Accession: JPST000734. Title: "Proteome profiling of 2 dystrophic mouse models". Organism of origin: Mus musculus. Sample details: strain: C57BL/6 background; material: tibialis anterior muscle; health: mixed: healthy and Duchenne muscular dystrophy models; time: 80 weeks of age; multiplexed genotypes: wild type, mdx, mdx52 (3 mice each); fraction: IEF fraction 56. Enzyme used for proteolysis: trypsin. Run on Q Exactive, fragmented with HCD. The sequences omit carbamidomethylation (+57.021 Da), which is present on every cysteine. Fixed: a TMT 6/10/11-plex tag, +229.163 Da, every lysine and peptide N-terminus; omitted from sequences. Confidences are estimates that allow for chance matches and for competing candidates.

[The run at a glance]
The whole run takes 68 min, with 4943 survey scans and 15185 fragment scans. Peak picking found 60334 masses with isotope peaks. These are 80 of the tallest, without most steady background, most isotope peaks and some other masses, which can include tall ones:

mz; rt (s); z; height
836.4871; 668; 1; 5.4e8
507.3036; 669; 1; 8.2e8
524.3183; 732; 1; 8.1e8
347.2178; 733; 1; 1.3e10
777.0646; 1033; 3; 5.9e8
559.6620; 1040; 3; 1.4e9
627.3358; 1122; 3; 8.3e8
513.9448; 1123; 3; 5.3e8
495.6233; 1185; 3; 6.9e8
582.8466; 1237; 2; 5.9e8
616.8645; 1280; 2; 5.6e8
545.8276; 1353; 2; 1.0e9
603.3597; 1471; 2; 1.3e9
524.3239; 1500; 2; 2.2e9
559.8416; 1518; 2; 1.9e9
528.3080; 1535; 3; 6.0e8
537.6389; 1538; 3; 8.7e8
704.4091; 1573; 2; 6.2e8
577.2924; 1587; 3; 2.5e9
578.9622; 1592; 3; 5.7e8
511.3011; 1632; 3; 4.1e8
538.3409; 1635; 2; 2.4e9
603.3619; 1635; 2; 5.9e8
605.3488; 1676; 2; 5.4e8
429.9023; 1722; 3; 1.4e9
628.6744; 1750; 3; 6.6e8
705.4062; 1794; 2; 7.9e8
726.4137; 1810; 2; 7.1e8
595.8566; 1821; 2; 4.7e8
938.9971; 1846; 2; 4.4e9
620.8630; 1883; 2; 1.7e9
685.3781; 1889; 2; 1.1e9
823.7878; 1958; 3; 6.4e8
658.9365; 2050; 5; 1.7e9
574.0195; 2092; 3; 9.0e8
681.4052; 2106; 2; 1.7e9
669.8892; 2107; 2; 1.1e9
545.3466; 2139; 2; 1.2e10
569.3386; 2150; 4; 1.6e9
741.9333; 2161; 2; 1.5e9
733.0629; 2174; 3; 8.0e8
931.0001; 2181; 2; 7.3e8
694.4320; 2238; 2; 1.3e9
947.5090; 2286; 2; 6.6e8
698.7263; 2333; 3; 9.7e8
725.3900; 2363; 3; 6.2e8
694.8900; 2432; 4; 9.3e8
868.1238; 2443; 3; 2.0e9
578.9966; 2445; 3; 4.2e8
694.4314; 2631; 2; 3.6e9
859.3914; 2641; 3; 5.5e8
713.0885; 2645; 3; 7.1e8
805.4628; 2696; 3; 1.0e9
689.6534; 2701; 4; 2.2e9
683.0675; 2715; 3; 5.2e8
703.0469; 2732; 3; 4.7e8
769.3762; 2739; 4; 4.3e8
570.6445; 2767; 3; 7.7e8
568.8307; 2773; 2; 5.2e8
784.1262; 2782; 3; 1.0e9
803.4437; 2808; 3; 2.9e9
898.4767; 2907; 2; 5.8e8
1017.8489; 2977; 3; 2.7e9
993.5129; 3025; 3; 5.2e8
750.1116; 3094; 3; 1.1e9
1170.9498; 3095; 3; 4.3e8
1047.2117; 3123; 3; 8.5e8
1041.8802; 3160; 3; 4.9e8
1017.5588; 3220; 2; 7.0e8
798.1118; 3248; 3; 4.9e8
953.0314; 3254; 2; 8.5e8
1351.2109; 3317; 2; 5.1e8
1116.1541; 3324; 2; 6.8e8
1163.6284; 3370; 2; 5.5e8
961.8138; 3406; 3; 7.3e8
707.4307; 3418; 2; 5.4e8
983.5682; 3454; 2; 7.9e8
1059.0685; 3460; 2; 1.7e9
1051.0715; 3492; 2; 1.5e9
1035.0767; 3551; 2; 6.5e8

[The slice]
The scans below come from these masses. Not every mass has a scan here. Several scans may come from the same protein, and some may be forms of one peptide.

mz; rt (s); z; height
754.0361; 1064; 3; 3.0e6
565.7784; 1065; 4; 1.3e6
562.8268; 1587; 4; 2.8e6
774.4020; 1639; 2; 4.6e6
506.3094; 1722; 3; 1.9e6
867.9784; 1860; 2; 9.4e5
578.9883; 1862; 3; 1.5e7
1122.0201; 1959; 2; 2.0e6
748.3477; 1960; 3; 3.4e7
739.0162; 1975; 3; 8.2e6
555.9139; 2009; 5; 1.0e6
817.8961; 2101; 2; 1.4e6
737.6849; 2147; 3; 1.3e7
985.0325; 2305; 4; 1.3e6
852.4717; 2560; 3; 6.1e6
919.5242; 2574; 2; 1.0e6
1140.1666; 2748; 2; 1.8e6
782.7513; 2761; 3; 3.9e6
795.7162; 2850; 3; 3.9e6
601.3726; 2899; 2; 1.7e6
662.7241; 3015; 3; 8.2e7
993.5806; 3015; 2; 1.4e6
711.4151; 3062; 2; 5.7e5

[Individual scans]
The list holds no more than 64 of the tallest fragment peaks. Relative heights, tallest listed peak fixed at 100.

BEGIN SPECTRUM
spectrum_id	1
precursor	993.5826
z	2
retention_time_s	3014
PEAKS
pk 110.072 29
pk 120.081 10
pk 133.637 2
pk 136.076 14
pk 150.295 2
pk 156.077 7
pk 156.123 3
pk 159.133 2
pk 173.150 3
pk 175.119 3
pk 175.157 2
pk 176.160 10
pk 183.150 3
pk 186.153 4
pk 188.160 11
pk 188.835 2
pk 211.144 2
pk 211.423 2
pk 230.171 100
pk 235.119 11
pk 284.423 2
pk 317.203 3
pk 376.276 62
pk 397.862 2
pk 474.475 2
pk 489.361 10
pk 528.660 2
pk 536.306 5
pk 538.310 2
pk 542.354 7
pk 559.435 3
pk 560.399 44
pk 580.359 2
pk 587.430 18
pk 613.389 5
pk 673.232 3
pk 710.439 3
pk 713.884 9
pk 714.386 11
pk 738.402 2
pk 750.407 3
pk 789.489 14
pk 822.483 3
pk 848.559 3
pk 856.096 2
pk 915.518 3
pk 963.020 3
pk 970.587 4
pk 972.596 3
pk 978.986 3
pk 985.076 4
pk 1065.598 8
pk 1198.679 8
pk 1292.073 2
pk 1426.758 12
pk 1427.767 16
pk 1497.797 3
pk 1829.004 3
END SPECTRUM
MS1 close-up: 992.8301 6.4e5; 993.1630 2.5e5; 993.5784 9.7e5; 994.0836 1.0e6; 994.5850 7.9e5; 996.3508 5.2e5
Interpreted peaks: {"imm F": 120.081, "tag ion": 230.171, "y1": 376.276, "y2": 489.361, "a1": 559.435, "y3": 560.399, "b1": 587.430, "b8^2": 713.884, "b8^2 13C": 714.386, "b3": 789.489, "y5": 822.483, "p-NH3^2": 985.076, "b5": 1065.598, "b8": 1426.758, "b8 13C": 1427.767, "b9": 1497.797}
Sequence: KSDFEVFDALK [confident]
From: 5'-AMP-activated protein kinase subunit beta-2 (Prkab2, Q6PAM0)

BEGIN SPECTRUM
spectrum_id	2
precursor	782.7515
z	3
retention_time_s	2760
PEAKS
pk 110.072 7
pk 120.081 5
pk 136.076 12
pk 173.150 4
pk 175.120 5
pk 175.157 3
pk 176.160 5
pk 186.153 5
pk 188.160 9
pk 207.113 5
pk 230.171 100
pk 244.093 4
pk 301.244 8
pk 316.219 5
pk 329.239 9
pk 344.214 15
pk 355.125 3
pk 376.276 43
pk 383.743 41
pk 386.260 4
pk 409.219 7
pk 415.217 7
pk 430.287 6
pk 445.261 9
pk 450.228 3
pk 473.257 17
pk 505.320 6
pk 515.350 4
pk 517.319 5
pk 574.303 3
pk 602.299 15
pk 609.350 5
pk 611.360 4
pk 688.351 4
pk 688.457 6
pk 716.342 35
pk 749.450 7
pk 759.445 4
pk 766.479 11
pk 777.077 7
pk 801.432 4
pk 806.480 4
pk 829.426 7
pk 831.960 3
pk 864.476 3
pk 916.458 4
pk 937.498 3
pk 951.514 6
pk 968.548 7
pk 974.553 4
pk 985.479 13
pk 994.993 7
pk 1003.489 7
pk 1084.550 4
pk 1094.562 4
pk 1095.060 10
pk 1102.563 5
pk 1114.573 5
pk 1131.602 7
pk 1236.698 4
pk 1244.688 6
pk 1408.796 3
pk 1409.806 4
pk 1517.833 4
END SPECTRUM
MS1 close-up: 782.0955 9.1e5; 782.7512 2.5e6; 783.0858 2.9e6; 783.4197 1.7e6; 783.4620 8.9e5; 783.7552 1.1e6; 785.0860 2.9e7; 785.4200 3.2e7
Interpreted peaks: {"imm F": 120.081, "imm Y": 136.076, "tag ion": 230.171, "internal EN": 244.093, "a1": 316.219, "b1": 344.214, "y1": 376.276, "y4^2": 383.743, "a2": 445.261, "b2": 473.257, "y2-NH3": 515.350, "a3": 574.303, "b3": 602.299, "a4": 688.351, "b4": 716.342, "y4-NH3": 749.450, "y4": 766.479, "p-NH3^3": 777.077, "a5": 801.432, "b5": 829.426, "y5-NH3": 864.476, "b6": 916.458, "y14^2": 937.498, "y6-NH3": 951.514, "b7-H2O": 985.479, "b7": 1003.489, "b8-H2O": 1084.550, "b8": 1102.563, "y7-NH3": 1114.573, "y7": 1131.602, "y8": 1244.688}
Sequence: NQ[Deamidated]ENISSVLYSDSFRK [probable]
From: Nebulin (Neb, A0A571BF58)

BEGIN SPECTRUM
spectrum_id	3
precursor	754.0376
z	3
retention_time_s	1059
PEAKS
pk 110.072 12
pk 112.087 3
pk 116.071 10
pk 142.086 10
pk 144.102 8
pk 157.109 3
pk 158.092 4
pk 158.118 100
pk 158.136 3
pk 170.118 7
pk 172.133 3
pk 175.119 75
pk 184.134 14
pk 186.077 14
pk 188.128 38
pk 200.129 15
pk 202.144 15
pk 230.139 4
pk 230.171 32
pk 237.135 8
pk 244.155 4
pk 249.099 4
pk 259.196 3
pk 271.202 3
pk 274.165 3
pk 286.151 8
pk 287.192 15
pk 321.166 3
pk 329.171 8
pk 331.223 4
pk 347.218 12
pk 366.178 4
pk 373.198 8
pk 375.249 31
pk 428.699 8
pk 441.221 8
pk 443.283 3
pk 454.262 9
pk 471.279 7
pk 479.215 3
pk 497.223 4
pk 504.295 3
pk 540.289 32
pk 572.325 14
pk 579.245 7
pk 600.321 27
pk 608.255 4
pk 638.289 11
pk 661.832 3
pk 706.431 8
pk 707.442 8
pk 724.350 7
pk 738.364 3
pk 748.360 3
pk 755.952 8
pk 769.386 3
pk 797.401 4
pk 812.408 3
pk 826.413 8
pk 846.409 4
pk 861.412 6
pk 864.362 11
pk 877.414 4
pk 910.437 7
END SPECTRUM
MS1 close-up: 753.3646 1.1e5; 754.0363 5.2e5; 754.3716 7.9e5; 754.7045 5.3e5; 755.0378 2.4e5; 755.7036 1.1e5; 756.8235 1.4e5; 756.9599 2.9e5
Interpreted peaks: {"imm H": 110.072, "imm R-NH3": 112.087, "y1-H2O": 157.109, "y1-NH3": 158.092, "y1": 175.119, "tag ion": 230.171, "a1": 259.196, "y2-H2O": 286.151, "b1": 287.192, "internal VHE": 366.178, "y3": 441.221, "a3": 443.283, "b3": 471.279, "y4": 540.289, "a4": 572.325, "b4": 600.321, "y5-NH3": 638.289, "p-NH3^3": 748.360, "b6": 864.362, "y8": 910.437}
Sequence: GPSEPEEKPASDVHER + a calcium ion in place of two protons (+37.947 Da) (site open) [probable]
From: Obscurin (Obscn, A2AAJ9)

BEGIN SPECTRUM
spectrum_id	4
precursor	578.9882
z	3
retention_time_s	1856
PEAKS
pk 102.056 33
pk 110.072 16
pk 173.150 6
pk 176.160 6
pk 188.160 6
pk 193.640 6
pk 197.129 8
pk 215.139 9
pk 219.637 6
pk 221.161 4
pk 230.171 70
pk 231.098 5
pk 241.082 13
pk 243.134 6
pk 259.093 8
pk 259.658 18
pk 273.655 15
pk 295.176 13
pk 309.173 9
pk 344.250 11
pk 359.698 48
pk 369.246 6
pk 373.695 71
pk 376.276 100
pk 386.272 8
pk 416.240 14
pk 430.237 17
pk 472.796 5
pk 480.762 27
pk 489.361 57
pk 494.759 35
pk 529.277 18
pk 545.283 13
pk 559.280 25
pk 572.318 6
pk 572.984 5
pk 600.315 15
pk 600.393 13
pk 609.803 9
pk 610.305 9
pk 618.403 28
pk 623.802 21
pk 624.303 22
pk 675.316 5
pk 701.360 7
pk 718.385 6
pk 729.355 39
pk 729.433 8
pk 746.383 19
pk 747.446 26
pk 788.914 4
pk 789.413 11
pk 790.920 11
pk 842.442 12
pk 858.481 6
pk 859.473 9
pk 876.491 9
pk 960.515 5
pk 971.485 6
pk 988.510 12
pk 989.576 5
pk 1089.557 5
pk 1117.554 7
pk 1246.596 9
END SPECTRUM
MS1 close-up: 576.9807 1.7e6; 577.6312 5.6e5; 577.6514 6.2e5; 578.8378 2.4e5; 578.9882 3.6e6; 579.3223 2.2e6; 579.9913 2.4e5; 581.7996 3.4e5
Interpreted peaks: {"imm E": 102.056, "tag ion": 230.171, "y1": 376.276, "y5-NH3^2": 430.237, "y2": 489.361, "p-H2O^3": 572.984, "y3-H2O": 600.393, "y3": 618.403, "y4-H2O": 729.433, "b4": 746.383, "y4": 747.446, "y5-H2O": 858.481, "b5": 859.473, "y5": 876.491, "a6": 960.515, "b6": 988.510, "y6": 989.576, "a7": 1089.557, "b7": 1117.554, "b8": 1246.596}
Sequence: ACVWLEEELK [confident]
From: ATP-binding cassette sub-family F member 2 (Abcf2, Q99LE6)

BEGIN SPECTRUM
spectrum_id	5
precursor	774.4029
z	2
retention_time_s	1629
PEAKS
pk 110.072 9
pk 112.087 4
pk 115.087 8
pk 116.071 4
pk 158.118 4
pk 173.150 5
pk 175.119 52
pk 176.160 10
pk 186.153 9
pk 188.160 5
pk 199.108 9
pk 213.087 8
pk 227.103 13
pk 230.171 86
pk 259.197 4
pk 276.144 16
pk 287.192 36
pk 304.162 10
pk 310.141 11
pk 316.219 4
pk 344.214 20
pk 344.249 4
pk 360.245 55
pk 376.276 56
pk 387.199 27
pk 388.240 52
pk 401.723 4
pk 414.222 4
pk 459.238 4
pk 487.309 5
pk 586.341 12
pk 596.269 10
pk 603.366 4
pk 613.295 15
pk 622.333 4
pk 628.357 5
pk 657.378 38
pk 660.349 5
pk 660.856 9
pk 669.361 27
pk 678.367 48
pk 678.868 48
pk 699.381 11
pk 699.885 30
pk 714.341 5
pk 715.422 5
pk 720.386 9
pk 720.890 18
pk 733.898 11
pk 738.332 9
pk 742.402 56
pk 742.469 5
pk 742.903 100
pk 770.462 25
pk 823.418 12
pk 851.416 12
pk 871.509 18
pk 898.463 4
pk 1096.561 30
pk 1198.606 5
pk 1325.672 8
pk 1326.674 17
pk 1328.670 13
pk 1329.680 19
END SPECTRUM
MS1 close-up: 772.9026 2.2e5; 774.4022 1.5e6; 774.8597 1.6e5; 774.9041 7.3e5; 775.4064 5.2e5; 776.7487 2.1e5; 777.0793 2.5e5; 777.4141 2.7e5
Interpreted peaks: {"imm R-NH3": 112.087, "y1": 175.119, "tag ion": 230.171, "a1": 259.197, "b1": 287.192, "y2": 304.162, "a2": 360.245, "y3-CH4SO": 387.199, "b2": 388.240, "b4": 586.341, "y5-CH4SO": 613.295, "b5": 657.378, "y6-CH4SO": 714.341, "p-CH4SO^2": 742.402, "a6": 742.469, "p-CH4SO^2 13C": 742.903, "b6": 770.462, "b7": 871.509, "y8-CH4SO": 898.463, "y10-CH4SO": 1096.561}
Sequence: GTPTAITPEM[Oxidation]ER [confident]
From: Nebulin (Neb, A0A571BF58)

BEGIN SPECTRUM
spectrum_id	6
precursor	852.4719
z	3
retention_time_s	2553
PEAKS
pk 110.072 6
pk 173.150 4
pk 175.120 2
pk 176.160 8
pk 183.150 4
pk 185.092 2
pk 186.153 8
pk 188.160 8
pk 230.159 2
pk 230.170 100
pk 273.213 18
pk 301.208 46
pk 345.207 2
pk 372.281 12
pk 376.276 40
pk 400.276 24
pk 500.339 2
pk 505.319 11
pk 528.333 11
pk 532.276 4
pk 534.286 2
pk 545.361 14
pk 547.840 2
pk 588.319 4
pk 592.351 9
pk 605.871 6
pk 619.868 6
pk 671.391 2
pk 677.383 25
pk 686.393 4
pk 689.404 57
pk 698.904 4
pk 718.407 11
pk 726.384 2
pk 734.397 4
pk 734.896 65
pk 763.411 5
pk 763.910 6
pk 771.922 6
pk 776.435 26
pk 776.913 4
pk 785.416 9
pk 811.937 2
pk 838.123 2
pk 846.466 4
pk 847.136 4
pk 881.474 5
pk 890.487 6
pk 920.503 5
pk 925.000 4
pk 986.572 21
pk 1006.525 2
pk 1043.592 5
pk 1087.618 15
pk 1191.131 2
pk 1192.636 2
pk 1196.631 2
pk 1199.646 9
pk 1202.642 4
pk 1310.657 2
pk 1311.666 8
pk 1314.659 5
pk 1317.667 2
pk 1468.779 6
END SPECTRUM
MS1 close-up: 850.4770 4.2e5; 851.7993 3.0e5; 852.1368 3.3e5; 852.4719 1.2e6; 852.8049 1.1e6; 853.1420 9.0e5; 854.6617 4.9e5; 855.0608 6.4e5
Interpreted peaks: {"internal SP": 185.092, "tag ion": 230.170, "a1": 273.213, "b1": 301.208, "y4^2": 345.207, "a2": 372.281, "y1": 376.276, "b2": 400.276, "a3": 500.339, "y2": 505.319, "b3": 528.333, "internal KDD": 588.319, "y3": 592.351, "b6^2": 619.868, "y4-H2O": 671.391, "b7^2": 677.383, "y4": 689.404, "b4": 718.407, "b8-NH3^2": 726.384, "b8^2": 734.896, "y5": 776.435, "b9-NH3^2": 776.913, "b9^2": 785.416, "p-H2O^3": 846.466, "b5": 881.474, "b11^2": 890.487, "b12-H2O^2": 925.000, "y7": 986.572, "y8": 1087.618, "y9": 1202.642, "y10": 1317.667, "b8": 1468.779}
Sequence: AVQW[Trp->Kynurenin]YKDDTPLSPSEK [probable]
From: Obscurin (Obscn, A2AAJ9)

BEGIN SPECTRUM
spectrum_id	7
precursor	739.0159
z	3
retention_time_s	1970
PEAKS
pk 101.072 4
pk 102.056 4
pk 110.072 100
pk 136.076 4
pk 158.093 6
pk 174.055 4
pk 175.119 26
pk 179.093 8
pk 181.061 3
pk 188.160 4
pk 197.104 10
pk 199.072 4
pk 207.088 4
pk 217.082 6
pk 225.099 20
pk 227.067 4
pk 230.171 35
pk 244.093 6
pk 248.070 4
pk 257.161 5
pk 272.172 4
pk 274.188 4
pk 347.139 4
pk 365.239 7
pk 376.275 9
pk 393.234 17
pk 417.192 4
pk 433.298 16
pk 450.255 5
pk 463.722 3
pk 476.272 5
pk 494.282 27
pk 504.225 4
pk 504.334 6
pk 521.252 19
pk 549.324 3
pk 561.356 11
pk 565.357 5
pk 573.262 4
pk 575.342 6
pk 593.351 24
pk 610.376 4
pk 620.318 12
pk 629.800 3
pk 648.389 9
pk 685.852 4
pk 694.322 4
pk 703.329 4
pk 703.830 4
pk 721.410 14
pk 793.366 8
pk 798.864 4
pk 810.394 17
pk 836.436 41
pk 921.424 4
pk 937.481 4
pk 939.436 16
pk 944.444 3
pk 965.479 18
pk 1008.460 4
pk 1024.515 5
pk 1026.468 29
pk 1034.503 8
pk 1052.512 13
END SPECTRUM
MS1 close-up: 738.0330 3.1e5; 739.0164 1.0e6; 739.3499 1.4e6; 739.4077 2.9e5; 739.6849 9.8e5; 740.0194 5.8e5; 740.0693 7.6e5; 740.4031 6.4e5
Interpreted peaks: {"imm Q": 101.072, "imm E": 102.056, "imm H": 110.072, "imm Y": 136.076, "y1-NH3": 158.093, "y1": 175.119, "internal SH-CO": 197.104, "internal ES-H2O": 199.072, "internal SH-H2O": 207.088, "internal ES": 217.082, "internal SH": 225.099, "tag ion": 230.171, "internal QD": 244.093, "internal SC": 248.070, "y2-NH3": 257.161, "y2": 274.188, "internal VSC": 347.139, "a1": 365.239, "b1": 393.234, "y3-NH3": 417.192, "b2-H2O": 476.272, "b2": 494.282, "y4-NH3": 504.225, "y4": 521.252, "a3": 565.357, "y9-H2O^2": 573.262, "b3-H2O": 575.342, "b3": 593.351, "y5": 620.318, "b9-H2O^2": 629.800, "b10-H2O^2": 694.322, "b10^2": 703.329, "b10^2 13C": 703.830, "b4": 721.410, "y6-NH3": 793.366, "y6": 810.394, "b5": 836.436, "y7-H2O": 921.424, "a6": 937.481, "y7": 939.436, "b6": 965.479, "y8-H2O": 1008.460, "a7": 1024.515, "y8": 1026.468, "b7-H2O": 1034.503, "b7": 1052.512}
Sequence: YTVQDESHSEW[Trp->Kynurenin]VSCVR [probable]
From: Small ribosomal subunit protein RACK1 (Rack1, P68040)

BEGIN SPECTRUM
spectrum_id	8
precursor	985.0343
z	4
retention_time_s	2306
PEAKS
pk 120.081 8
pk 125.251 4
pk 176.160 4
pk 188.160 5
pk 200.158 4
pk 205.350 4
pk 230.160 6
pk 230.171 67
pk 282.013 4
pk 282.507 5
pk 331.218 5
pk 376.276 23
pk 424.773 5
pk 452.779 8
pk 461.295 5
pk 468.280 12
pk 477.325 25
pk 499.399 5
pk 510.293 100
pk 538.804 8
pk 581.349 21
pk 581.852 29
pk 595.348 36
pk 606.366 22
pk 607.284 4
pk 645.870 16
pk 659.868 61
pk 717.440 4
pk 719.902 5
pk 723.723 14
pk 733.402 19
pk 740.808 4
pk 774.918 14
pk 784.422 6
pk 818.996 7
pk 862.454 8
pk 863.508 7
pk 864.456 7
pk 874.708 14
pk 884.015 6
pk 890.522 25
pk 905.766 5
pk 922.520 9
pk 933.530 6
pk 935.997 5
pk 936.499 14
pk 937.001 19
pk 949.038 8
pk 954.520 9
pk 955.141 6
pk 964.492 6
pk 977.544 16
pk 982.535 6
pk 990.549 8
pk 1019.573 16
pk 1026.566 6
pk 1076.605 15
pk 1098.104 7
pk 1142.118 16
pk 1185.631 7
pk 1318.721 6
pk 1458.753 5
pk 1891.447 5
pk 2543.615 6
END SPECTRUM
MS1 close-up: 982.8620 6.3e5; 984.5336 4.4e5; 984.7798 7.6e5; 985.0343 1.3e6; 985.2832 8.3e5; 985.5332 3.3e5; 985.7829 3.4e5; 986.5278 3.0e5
Interpreted peaks: {"imm F": 120.081, "y2-H2O^2": 230.160, "tag ion": 230.171, "b1": 331.218, "y1": 376.276, "b4^2": 452.779, "y2": 477.325, "b5^2": 510.293, "b6^2": 538.804, "b7^2": 595.348, "y3": 606.366, "b8^2": 659.868, "y9^2": 717.440, "b9^2": 733.402, "b10-H2O^2": 774.918, "b12-NH3^2": 862.454, "y6": 863.508, "y13^2": 933.530, "y7": 977.544, "y14^2": 990.549, "b5": 1019.573, "b6": 1076.605, "y17^2": 1098.104, "b8": 1318.721, "y24^2": 1458.753}
Sequence: TKSEN[Deamidated]GLEFTSSGSANTETTKVNGSLETK via the M+2 peak [probable]
From: Non-selective voltage-gated ion channel VDAC1 (Vdac1, Q60932)

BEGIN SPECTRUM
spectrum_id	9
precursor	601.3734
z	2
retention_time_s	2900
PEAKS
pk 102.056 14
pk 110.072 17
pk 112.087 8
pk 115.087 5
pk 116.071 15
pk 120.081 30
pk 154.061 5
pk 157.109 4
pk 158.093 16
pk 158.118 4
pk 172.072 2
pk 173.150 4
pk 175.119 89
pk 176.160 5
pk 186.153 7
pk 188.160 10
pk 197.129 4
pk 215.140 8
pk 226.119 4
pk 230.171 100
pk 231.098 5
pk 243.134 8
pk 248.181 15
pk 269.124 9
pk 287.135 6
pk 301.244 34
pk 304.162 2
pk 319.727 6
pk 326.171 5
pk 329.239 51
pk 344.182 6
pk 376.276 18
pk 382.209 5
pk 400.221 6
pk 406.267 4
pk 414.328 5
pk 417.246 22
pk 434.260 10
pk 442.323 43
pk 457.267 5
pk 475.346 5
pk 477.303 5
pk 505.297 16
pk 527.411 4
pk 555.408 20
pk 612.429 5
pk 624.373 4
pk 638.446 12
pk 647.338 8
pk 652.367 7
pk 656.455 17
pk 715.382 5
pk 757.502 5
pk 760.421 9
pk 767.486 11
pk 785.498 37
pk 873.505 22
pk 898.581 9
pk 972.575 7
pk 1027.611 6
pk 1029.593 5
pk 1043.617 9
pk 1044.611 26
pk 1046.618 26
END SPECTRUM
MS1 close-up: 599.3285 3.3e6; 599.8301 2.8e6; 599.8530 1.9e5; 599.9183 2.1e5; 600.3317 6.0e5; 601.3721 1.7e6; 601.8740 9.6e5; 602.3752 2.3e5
Interpreted peaks: {"imm E": 102.056, "imm R-NH3": 112.087, "y1-H2O": 157.109, "y1-NH3": 158.093, "y1": 175.119, "internal LT-H2O": 197.129, "internal LT": 215.140, "tag ion": 230.171, "internal TE": 231.098, "internal EL": 243.134, "y2-NH3": 287.135, "a1": 301.244, "y2": 304.162, "internal LTE-H2O": 326.171, "b1": 329.239, "internal LTE": 344.182, "y3-NH3": 400.221, "a2": 414.328, "y3": 417.246, "b2": 442.323, "internal ILTE": 457.267, "a3": 527.411, "b3": 555.408, "b4-H2O": 638.446, "y5": 647.338, "b4": 656.455, "a5": 757.502, "y6": 760.421, "b5-H2O": 767.486, "b5": 785.498, "y7": 873.505, "b6": 898.581}
Sequence: VILTELER [confident]
From: Bifunctional apoptosis regulator (Bfar, Q8R079)

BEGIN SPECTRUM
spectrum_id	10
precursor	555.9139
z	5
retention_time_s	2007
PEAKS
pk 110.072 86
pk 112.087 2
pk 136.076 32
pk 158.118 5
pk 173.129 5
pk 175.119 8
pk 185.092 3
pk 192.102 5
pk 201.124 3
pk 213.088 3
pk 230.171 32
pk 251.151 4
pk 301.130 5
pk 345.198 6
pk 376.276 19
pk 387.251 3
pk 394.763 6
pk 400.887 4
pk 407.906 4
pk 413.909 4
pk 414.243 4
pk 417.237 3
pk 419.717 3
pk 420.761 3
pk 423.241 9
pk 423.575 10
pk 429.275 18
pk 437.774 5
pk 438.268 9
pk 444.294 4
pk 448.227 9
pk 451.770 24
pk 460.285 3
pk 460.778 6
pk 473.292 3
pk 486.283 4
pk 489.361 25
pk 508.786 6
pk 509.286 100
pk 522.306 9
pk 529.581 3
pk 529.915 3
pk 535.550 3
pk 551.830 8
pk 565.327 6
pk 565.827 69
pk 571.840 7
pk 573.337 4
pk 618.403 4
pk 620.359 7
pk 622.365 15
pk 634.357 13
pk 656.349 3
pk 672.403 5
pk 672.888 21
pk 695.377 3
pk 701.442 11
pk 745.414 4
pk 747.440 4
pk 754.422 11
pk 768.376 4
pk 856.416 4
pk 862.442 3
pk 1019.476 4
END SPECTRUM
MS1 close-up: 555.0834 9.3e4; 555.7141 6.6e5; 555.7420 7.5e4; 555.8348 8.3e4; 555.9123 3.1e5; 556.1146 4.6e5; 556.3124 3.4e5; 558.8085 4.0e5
Interpreted peaks: {"imm H": 110.072, "imm R-NH3": 112.087, "imm Y": 136.076, "internal TV-CO": 173.129, "internal PD-CO": 185.092, "internal TV": 201.124, "internal PD": 213.088, "tag ion": 230.171, "internal LH": 251.151, "internal HY": 301.130, "b1": 345.198, "y1": 376.276, "b3^2": 387.251, "y5-NH3^2": 420.761, "b7^3": 423.241, "b7^3 13C": 423.575, "y5^2": 429.275, "b4^2": 451.770, "y2": 489.361, "b5^2": 509.286, "y7^2": 522.306, "b6^2": 565.827, "y8^2": 571.840, "y9^2": 622.365, "b7^2": 634.357, "y10^2": 672.888, "y4": 701.442, "y11-H2O^2": 745.414, "y11^2": 754.422}
Sequence: DAKEN[Deamidated]LHYTTVADRPDIK via the M+1 peak [probable]
From: Nebulin (Neb, A0A571BF58)

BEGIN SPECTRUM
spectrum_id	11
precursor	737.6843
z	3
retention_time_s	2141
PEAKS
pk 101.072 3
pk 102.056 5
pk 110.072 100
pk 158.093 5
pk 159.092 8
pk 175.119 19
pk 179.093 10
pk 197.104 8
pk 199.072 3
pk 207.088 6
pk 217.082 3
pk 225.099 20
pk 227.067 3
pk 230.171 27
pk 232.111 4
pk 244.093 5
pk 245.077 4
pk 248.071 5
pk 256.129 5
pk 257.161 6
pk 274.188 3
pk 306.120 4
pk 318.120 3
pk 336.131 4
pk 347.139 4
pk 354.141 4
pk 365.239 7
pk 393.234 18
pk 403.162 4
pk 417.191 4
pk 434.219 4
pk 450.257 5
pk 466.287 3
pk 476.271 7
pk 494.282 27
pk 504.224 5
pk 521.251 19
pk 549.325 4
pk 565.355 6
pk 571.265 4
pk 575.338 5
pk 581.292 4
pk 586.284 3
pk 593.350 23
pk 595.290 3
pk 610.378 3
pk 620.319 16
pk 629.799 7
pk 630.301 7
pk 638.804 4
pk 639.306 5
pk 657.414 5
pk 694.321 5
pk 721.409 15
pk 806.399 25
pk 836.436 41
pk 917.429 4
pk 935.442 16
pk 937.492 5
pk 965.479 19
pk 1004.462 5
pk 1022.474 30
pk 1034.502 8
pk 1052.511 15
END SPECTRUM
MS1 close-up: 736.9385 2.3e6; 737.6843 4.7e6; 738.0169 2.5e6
Compared with scan 7, this peptide measures about 3.99 Da lighter. Recurring here: scan 7's b4, b5, b6, b7, y1, y2, y4 and y5. Shifted by that mass: that scan's y6 to 806.399, y7 to 935.442, y8 to 1022.474.
Interpreted peaks: {"imm Q": 101.072, "imm E": 102.056, "imm H": 110.072, "y1-NH3": 158.093, "imm W": 159.092, "y1": 175.119, "internal SH-CO": 197.104, "internal ES-H2O": 199.072, "internal SH-H2O": 207.088, "internal ES": 217.082, "internal SH": 225.099, "internal DE-H2O": 227.067, "tag ion": 230.171, "internal QD": 244.093, "internal DE": 245.077, "internal SC": 248.071, "y2-NH3": 257.161, "y2": 274.188, "internal ESH-H2O": 336.131, "internal VSC": 347.139, "internal ESH": 354.141, "a1": 365.239, "b1": 393.234, "internal SEW": 403.162, "y3-NH3": 417.191, "y3": 434.219, "a2": 466.287, "b2-H2O": 476.271, "b2": 494.282, "y4-NH3": 504.224, "y4": 521.251, "a3": 565.355, "y9-H2O^2": 571.265, "b3-H2O": 575.338, "b8-H2O^2": 586.284, "b3": 593.350, "b8^2": 595.290, "y5": 620.319, "b9-H2O^2": 629.799, "b9-H2O^2 13C": 630.301, "b9^2": 638.804, "b9^2 13C": 639.306, "b10-H2O^2": 694.321, "b4": 721.409, "y6": 806.399, "b5": 836.436, "y7-H2O": 917.429, "y7": 935.442, "b6": 965.479, "y8-H2O": 1004.462, "y8": 1022.474, "b7-H2O": 1034.502, "b7": 1052.511}
Sequence: YTVQDESHSEWVSCVR [confident]
From: Small ribosomal subunit protein RACK1 (Rack1, P68040)

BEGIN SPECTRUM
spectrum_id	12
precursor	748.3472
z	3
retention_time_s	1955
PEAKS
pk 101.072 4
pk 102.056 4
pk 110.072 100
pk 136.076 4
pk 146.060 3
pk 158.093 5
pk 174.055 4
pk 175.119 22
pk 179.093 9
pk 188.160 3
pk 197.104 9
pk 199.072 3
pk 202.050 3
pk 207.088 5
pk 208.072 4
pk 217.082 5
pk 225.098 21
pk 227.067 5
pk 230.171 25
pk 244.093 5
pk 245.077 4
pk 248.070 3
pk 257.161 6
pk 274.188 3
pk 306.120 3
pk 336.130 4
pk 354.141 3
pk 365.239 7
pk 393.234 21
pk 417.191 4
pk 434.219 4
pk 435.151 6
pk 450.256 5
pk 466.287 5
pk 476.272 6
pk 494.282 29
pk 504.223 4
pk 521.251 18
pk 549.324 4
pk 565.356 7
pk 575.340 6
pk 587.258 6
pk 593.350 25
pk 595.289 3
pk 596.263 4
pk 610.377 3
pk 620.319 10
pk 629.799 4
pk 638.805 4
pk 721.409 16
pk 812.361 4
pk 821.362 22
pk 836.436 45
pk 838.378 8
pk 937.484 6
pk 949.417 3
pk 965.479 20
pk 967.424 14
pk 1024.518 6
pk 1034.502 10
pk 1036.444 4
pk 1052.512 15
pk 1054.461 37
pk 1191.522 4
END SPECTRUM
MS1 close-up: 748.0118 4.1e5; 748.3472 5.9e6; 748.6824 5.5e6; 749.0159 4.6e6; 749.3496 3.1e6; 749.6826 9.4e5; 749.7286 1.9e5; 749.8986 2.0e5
Relative to scan 11, the neutral mass is about 31.99 Da heavier. The peaks in common include scan 11's b7, b8^2, b9^2, y1, y2, y3, y4 and y5. Moved by the same mass: scan 11's y7 to 967.424, y8 to 1054.461.
Interpreted peaks: {"imm Q": 101.072, "imm E": 102.056, "imm H": 110.072, "imm Y": 136.076, "y1-NH3": 158.093, "y1": 175.119, "internal SH-CO": 197.104, "internal ES-H2O": 199.072, "internal SH-H2O": 207.088, "internal ES": 217.082, "internal SH": 225.098, "internal DE-H2O": 227.067, "tag ion": 230.171, "internal QD": 244.093, "internal DE": 245.077, "internal SC": 248.070, "y2-NH3": 257.161, "y2": 274.188, "internal ESH-H2O": 336.130, "internal ESH": 354.141, "a1": 365.239, "b1": 393.234, "y3-NH3": 417.191, "y3": 434.219, "internal SEW[Dioxidation]": 435.151, "a2": 466.287, "b2-H2O": 476.272, "b2": 494.282, "y4-NH3": 504.223, "y4": 521.251, "a3": 565.356, "b3-H2O": 575.340, "y9-H2O^2": 587.258, "b3": 593.350, "b8^2": 595.289, "y9^2": 596.263, "y5": 620.319, "b9-H2O^2": 629.799, "b9^2": 638.805, "b4": 721.409, "b11^2": 812.361, "y6-NH3": 821.362, "b5": 836.436, "a6": 937.484, "y7-H2O": 949.417, "b6": 965.479, "y7": 967.424, "a7": 1024.518, "b7-H2O": 1034.502, "y8-H2O": 1036.444, "b7": 1052.512, "y8": 1054.461, "y9": 1191.522}
Sequence: YTVQDESHSEW[Dioxidation]VSCVR [probable]
From: Small ribosomal subunit protein RACK1 (Rack1, P68040)

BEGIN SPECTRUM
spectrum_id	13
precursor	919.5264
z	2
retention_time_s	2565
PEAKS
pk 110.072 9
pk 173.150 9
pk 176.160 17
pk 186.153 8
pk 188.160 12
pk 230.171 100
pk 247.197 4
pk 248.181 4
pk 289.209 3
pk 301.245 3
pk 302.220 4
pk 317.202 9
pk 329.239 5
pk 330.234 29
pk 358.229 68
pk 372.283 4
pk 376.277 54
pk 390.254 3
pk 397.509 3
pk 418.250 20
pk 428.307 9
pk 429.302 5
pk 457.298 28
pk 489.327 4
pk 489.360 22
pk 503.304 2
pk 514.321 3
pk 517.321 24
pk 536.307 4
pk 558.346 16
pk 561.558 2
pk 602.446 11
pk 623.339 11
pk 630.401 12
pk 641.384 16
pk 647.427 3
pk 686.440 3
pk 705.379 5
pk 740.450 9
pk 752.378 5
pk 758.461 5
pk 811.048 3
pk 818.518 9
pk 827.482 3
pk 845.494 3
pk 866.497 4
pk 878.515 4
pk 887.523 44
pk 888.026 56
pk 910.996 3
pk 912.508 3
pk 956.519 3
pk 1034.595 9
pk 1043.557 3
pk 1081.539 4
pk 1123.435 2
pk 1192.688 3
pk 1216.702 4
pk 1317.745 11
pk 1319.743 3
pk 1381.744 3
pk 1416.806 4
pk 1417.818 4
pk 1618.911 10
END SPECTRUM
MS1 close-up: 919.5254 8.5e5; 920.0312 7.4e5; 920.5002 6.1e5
Interpreted peaks: {"tag ion": 230.171, "a1": 330.234, "b1": 358.229, "y1": 376.277, "a2": 429.302, "b2": 457.298, "y2": 489.360, "b3": 558.346, "y3": 602.446, "b4-CH4SO": 641.384, "b4": 705.379, "b5-CH4SO": 740.450, "y5": 818.518, "b6-CH4SO": 827.482, "p-CH4SO^2": 887.523, "p-CH4SO^2 13C": 888.026, "b7-CH4SO": 956.519, "y7": 1034.595, "b8-CH4SO": 1043.557, "y9-CH4SO": 1216.702, "y10-CH4SO": 1317.745, "y10": 1381.744}
Sequence: QVTM[Oxidation]VSESEILK [confident]
From: Constitutive coactivator of peroxisome proliferator-activated receptor gamma (Fam120b, Q6RI63)

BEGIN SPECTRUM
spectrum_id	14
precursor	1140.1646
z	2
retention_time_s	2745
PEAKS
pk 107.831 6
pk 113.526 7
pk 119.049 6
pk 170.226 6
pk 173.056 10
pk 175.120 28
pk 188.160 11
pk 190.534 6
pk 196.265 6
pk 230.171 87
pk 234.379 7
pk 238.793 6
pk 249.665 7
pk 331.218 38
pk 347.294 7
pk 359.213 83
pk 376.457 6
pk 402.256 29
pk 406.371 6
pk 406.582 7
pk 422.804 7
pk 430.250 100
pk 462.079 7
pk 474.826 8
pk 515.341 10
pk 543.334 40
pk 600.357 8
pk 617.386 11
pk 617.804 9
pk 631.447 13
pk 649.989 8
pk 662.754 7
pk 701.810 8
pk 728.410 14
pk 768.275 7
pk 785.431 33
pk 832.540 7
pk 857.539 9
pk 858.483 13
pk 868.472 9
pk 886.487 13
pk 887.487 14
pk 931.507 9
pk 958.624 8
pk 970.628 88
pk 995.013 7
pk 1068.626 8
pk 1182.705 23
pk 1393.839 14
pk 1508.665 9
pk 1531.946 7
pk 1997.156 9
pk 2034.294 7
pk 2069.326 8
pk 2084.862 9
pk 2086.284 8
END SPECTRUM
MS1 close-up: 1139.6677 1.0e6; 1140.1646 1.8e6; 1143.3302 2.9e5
Interpreted peaks: {"y1": 175.120, "tag ion": 230.171, "a1": 331.218, "b1": 359.213, "a2": 402.256, "b2": 430.250, "a3": 515.341, "b3": 543.334, "b4": 600.357, "y3": 631.447, "b5": 728.410, "b6": 785.431, "y5": 857.539, "b7-H2O": 868.472, "b7": 886.487, "b7 13C": 887.487, "y6": 970.628, "y7-NH3": 1068.626, "y8": 1182.705}
Sequence: EAIGQGTPIPDLPEVKR via the M+1 peak [confident]
From: Nebulin (Neb, A0A571BF58)

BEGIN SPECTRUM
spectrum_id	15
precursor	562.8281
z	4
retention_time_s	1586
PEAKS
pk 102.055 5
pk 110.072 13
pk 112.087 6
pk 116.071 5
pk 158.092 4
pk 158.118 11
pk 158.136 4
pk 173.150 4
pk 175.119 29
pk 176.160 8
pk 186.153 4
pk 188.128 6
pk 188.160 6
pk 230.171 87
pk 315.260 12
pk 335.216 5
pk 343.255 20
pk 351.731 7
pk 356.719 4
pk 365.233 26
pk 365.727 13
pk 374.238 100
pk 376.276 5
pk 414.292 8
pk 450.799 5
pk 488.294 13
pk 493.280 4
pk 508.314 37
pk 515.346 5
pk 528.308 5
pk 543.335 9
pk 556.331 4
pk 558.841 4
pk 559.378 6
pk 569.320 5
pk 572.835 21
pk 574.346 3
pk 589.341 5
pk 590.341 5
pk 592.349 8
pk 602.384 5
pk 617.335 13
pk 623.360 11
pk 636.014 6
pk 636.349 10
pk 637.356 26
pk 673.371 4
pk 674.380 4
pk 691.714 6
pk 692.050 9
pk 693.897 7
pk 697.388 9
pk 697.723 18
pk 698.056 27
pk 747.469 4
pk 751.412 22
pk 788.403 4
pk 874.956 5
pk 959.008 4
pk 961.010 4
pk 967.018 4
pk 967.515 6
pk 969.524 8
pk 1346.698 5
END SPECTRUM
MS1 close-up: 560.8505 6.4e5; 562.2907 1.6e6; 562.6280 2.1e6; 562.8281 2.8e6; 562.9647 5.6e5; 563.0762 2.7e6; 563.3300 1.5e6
Interpreted peaks: {"imm E": 102.055, "imm R-NH3": 112.087, "y1-NH3": 158.092, "y1": 175.119, "tag ion": 230.171, "a1": 315.260, "b1": 343.255, "y4-H2O^2": 365.233, "y4-NH3^2": 365.727, "y4^2": 374.238, "b2": 414.292, "b4^2": 450.799, "y6^2": 488.294, "b5^2": 508.314, "b3": 543.335, "y10^3": 569.320, "b6^2": 572.835, "y3-NH3": 602.384, "y8^2": 617.335, "y12^3": 636.014, "y12^3 13C": 636.349, "b7^2": 637.356, "internal AEKD": 673.371, "b8^2": 693.897, "y4": 747.469, "b9^2": 751.412}
Sequence: IAEKDEEIDQSKR [likely]

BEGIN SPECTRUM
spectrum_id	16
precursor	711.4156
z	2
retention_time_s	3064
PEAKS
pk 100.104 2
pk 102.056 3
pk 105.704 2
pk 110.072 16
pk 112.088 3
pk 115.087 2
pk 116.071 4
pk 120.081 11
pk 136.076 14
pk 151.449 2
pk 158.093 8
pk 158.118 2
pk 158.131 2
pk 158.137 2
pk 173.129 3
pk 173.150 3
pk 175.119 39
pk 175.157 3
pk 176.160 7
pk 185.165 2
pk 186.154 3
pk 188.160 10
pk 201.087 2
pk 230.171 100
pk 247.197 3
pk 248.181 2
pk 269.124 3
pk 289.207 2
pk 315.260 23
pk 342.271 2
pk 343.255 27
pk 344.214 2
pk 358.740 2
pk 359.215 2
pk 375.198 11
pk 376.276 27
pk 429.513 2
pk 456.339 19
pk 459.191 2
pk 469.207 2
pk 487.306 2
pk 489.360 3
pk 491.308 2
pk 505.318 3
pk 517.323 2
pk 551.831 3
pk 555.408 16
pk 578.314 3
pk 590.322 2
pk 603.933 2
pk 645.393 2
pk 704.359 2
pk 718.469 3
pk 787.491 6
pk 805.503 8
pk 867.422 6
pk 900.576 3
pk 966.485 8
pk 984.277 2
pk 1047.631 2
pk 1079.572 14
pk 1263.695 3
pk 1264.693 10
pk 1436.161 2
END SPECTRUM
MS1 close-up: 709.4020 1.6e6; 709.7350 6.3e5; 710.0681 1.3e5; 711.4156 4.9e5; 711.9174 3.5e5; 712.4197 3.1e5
Interpreted peaks: {"imm E": 102.056, "imm R-NH3": 112.088, "imm Y": 136.076, "y1-NH3": 158.093, "y1": 175.119, "internal EA": 201.087, "tag ion": 230.171, "a1": 315.260, "b1": 343.255, "y3": 375.198, "b2": 456.339, "b3": 555.408, "y6": 704.359, "b4": 718.469, "b5-H2O": 787.491, "b5": 805.503, "y7": 867.422, "b6-H2O": 900.576, "y8": 966.485, "b7": 1047.631, "y9": 1079.572}
Sequence: ILVYSLEAER [confident]
From: F-box/WD repeat-containing protein 8 (Fbxw8, Q8BIA4)

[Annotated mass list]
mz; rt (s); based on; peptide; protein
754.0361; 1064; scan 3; GPSEPEEKPASDVHER with a calcium ion in place of two protons (+37.947 Da); the site is not settled; Obscn
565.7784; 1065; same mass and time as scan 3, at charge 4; GPSEPEEKPASDVHER with a calcium ion in place of two protons (+37.947 Da); the site is not settled; Obscn
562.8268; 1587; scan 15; IAEKDEEIDQSKR (uncertain); -
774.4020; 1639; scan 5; GTPTAITPEM[Oxidation]ER; Neb
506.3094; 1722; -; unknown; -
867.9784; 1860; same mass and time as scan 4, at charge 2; ACVWLEEELK; Abcf2
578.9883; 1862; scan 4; ACVWLEEELK; Abcf2
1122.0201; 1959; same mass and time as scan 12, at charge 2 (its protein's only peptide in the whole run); YTVQDESHSEW[Dioxidation]VSCVR; Rack1 (rests on one peptide)
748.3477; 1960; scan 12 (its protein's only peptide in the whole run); YTVQDESHSEW[Dioxidation]VSCVR; Rack1 (rests on one peptide)
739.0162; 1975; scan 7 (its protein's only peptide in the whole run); YTVQDESHSEW[Trp->Kynurenin]VSCVR; Rack1 (rests on one peptide)
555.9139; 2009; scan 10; DAKEN[Deamidated]LHYTTVADRPDIK via the M+1 peak; Neb
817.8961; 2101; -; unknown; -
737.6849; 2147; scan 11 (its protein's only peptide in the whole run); YTVQDESHSEWVSCVR; Rack1 (rests on one peptide)
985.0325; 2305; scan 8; TKSEN[Deamidated]GLEFTSSGSANTETTKVNGSLETK via the M+2 peak; Vdac1
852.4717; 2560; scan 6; AVQW[Trp->Kynurenin]YKDDTPLSPSEK; Obscn
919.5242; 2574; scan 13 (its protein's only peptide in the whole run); QVTM[Oxidation]VSESEILK; Fam120b (rests on one peptide)
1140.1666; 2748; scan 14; EAIGQGTPIPDLPEVKR via the M+1 peak; Neb
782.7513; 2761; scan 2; NQ[Deamidated]ENISSVLYSDSFRK; Neb
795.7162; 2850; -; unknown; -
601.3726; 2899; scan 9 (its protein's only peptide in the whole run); VILTELER; Bfar (rests on one peptide)
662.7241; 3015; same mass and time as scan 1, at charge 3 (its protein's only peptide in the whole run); KSDFEVFDALK; Prkab2 (rests on one peptide)
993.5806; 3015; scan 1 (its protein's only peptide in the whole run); KSDFEVFDALK; Prkab2 (rests on one peptide)
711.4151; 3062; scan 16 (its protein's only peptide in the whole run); ILVYSLEAER; Fbxw8 (rests on one peptide)

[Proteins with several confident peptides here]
- Scans 2, 5, 10 and 14: 4 peptides of Nebulin (Neb, A0A571BF58). These scans cover residues 6488-6505, 6946-6962, 7013-7024 and 7245-7260 of its 7523 residues.
- Scans 3 and 6: 2 peptides of Obscurin (Obscn, A2AAJ9). These scans cover residues 2930-2945 and 6301-6316 of its 8886 residues.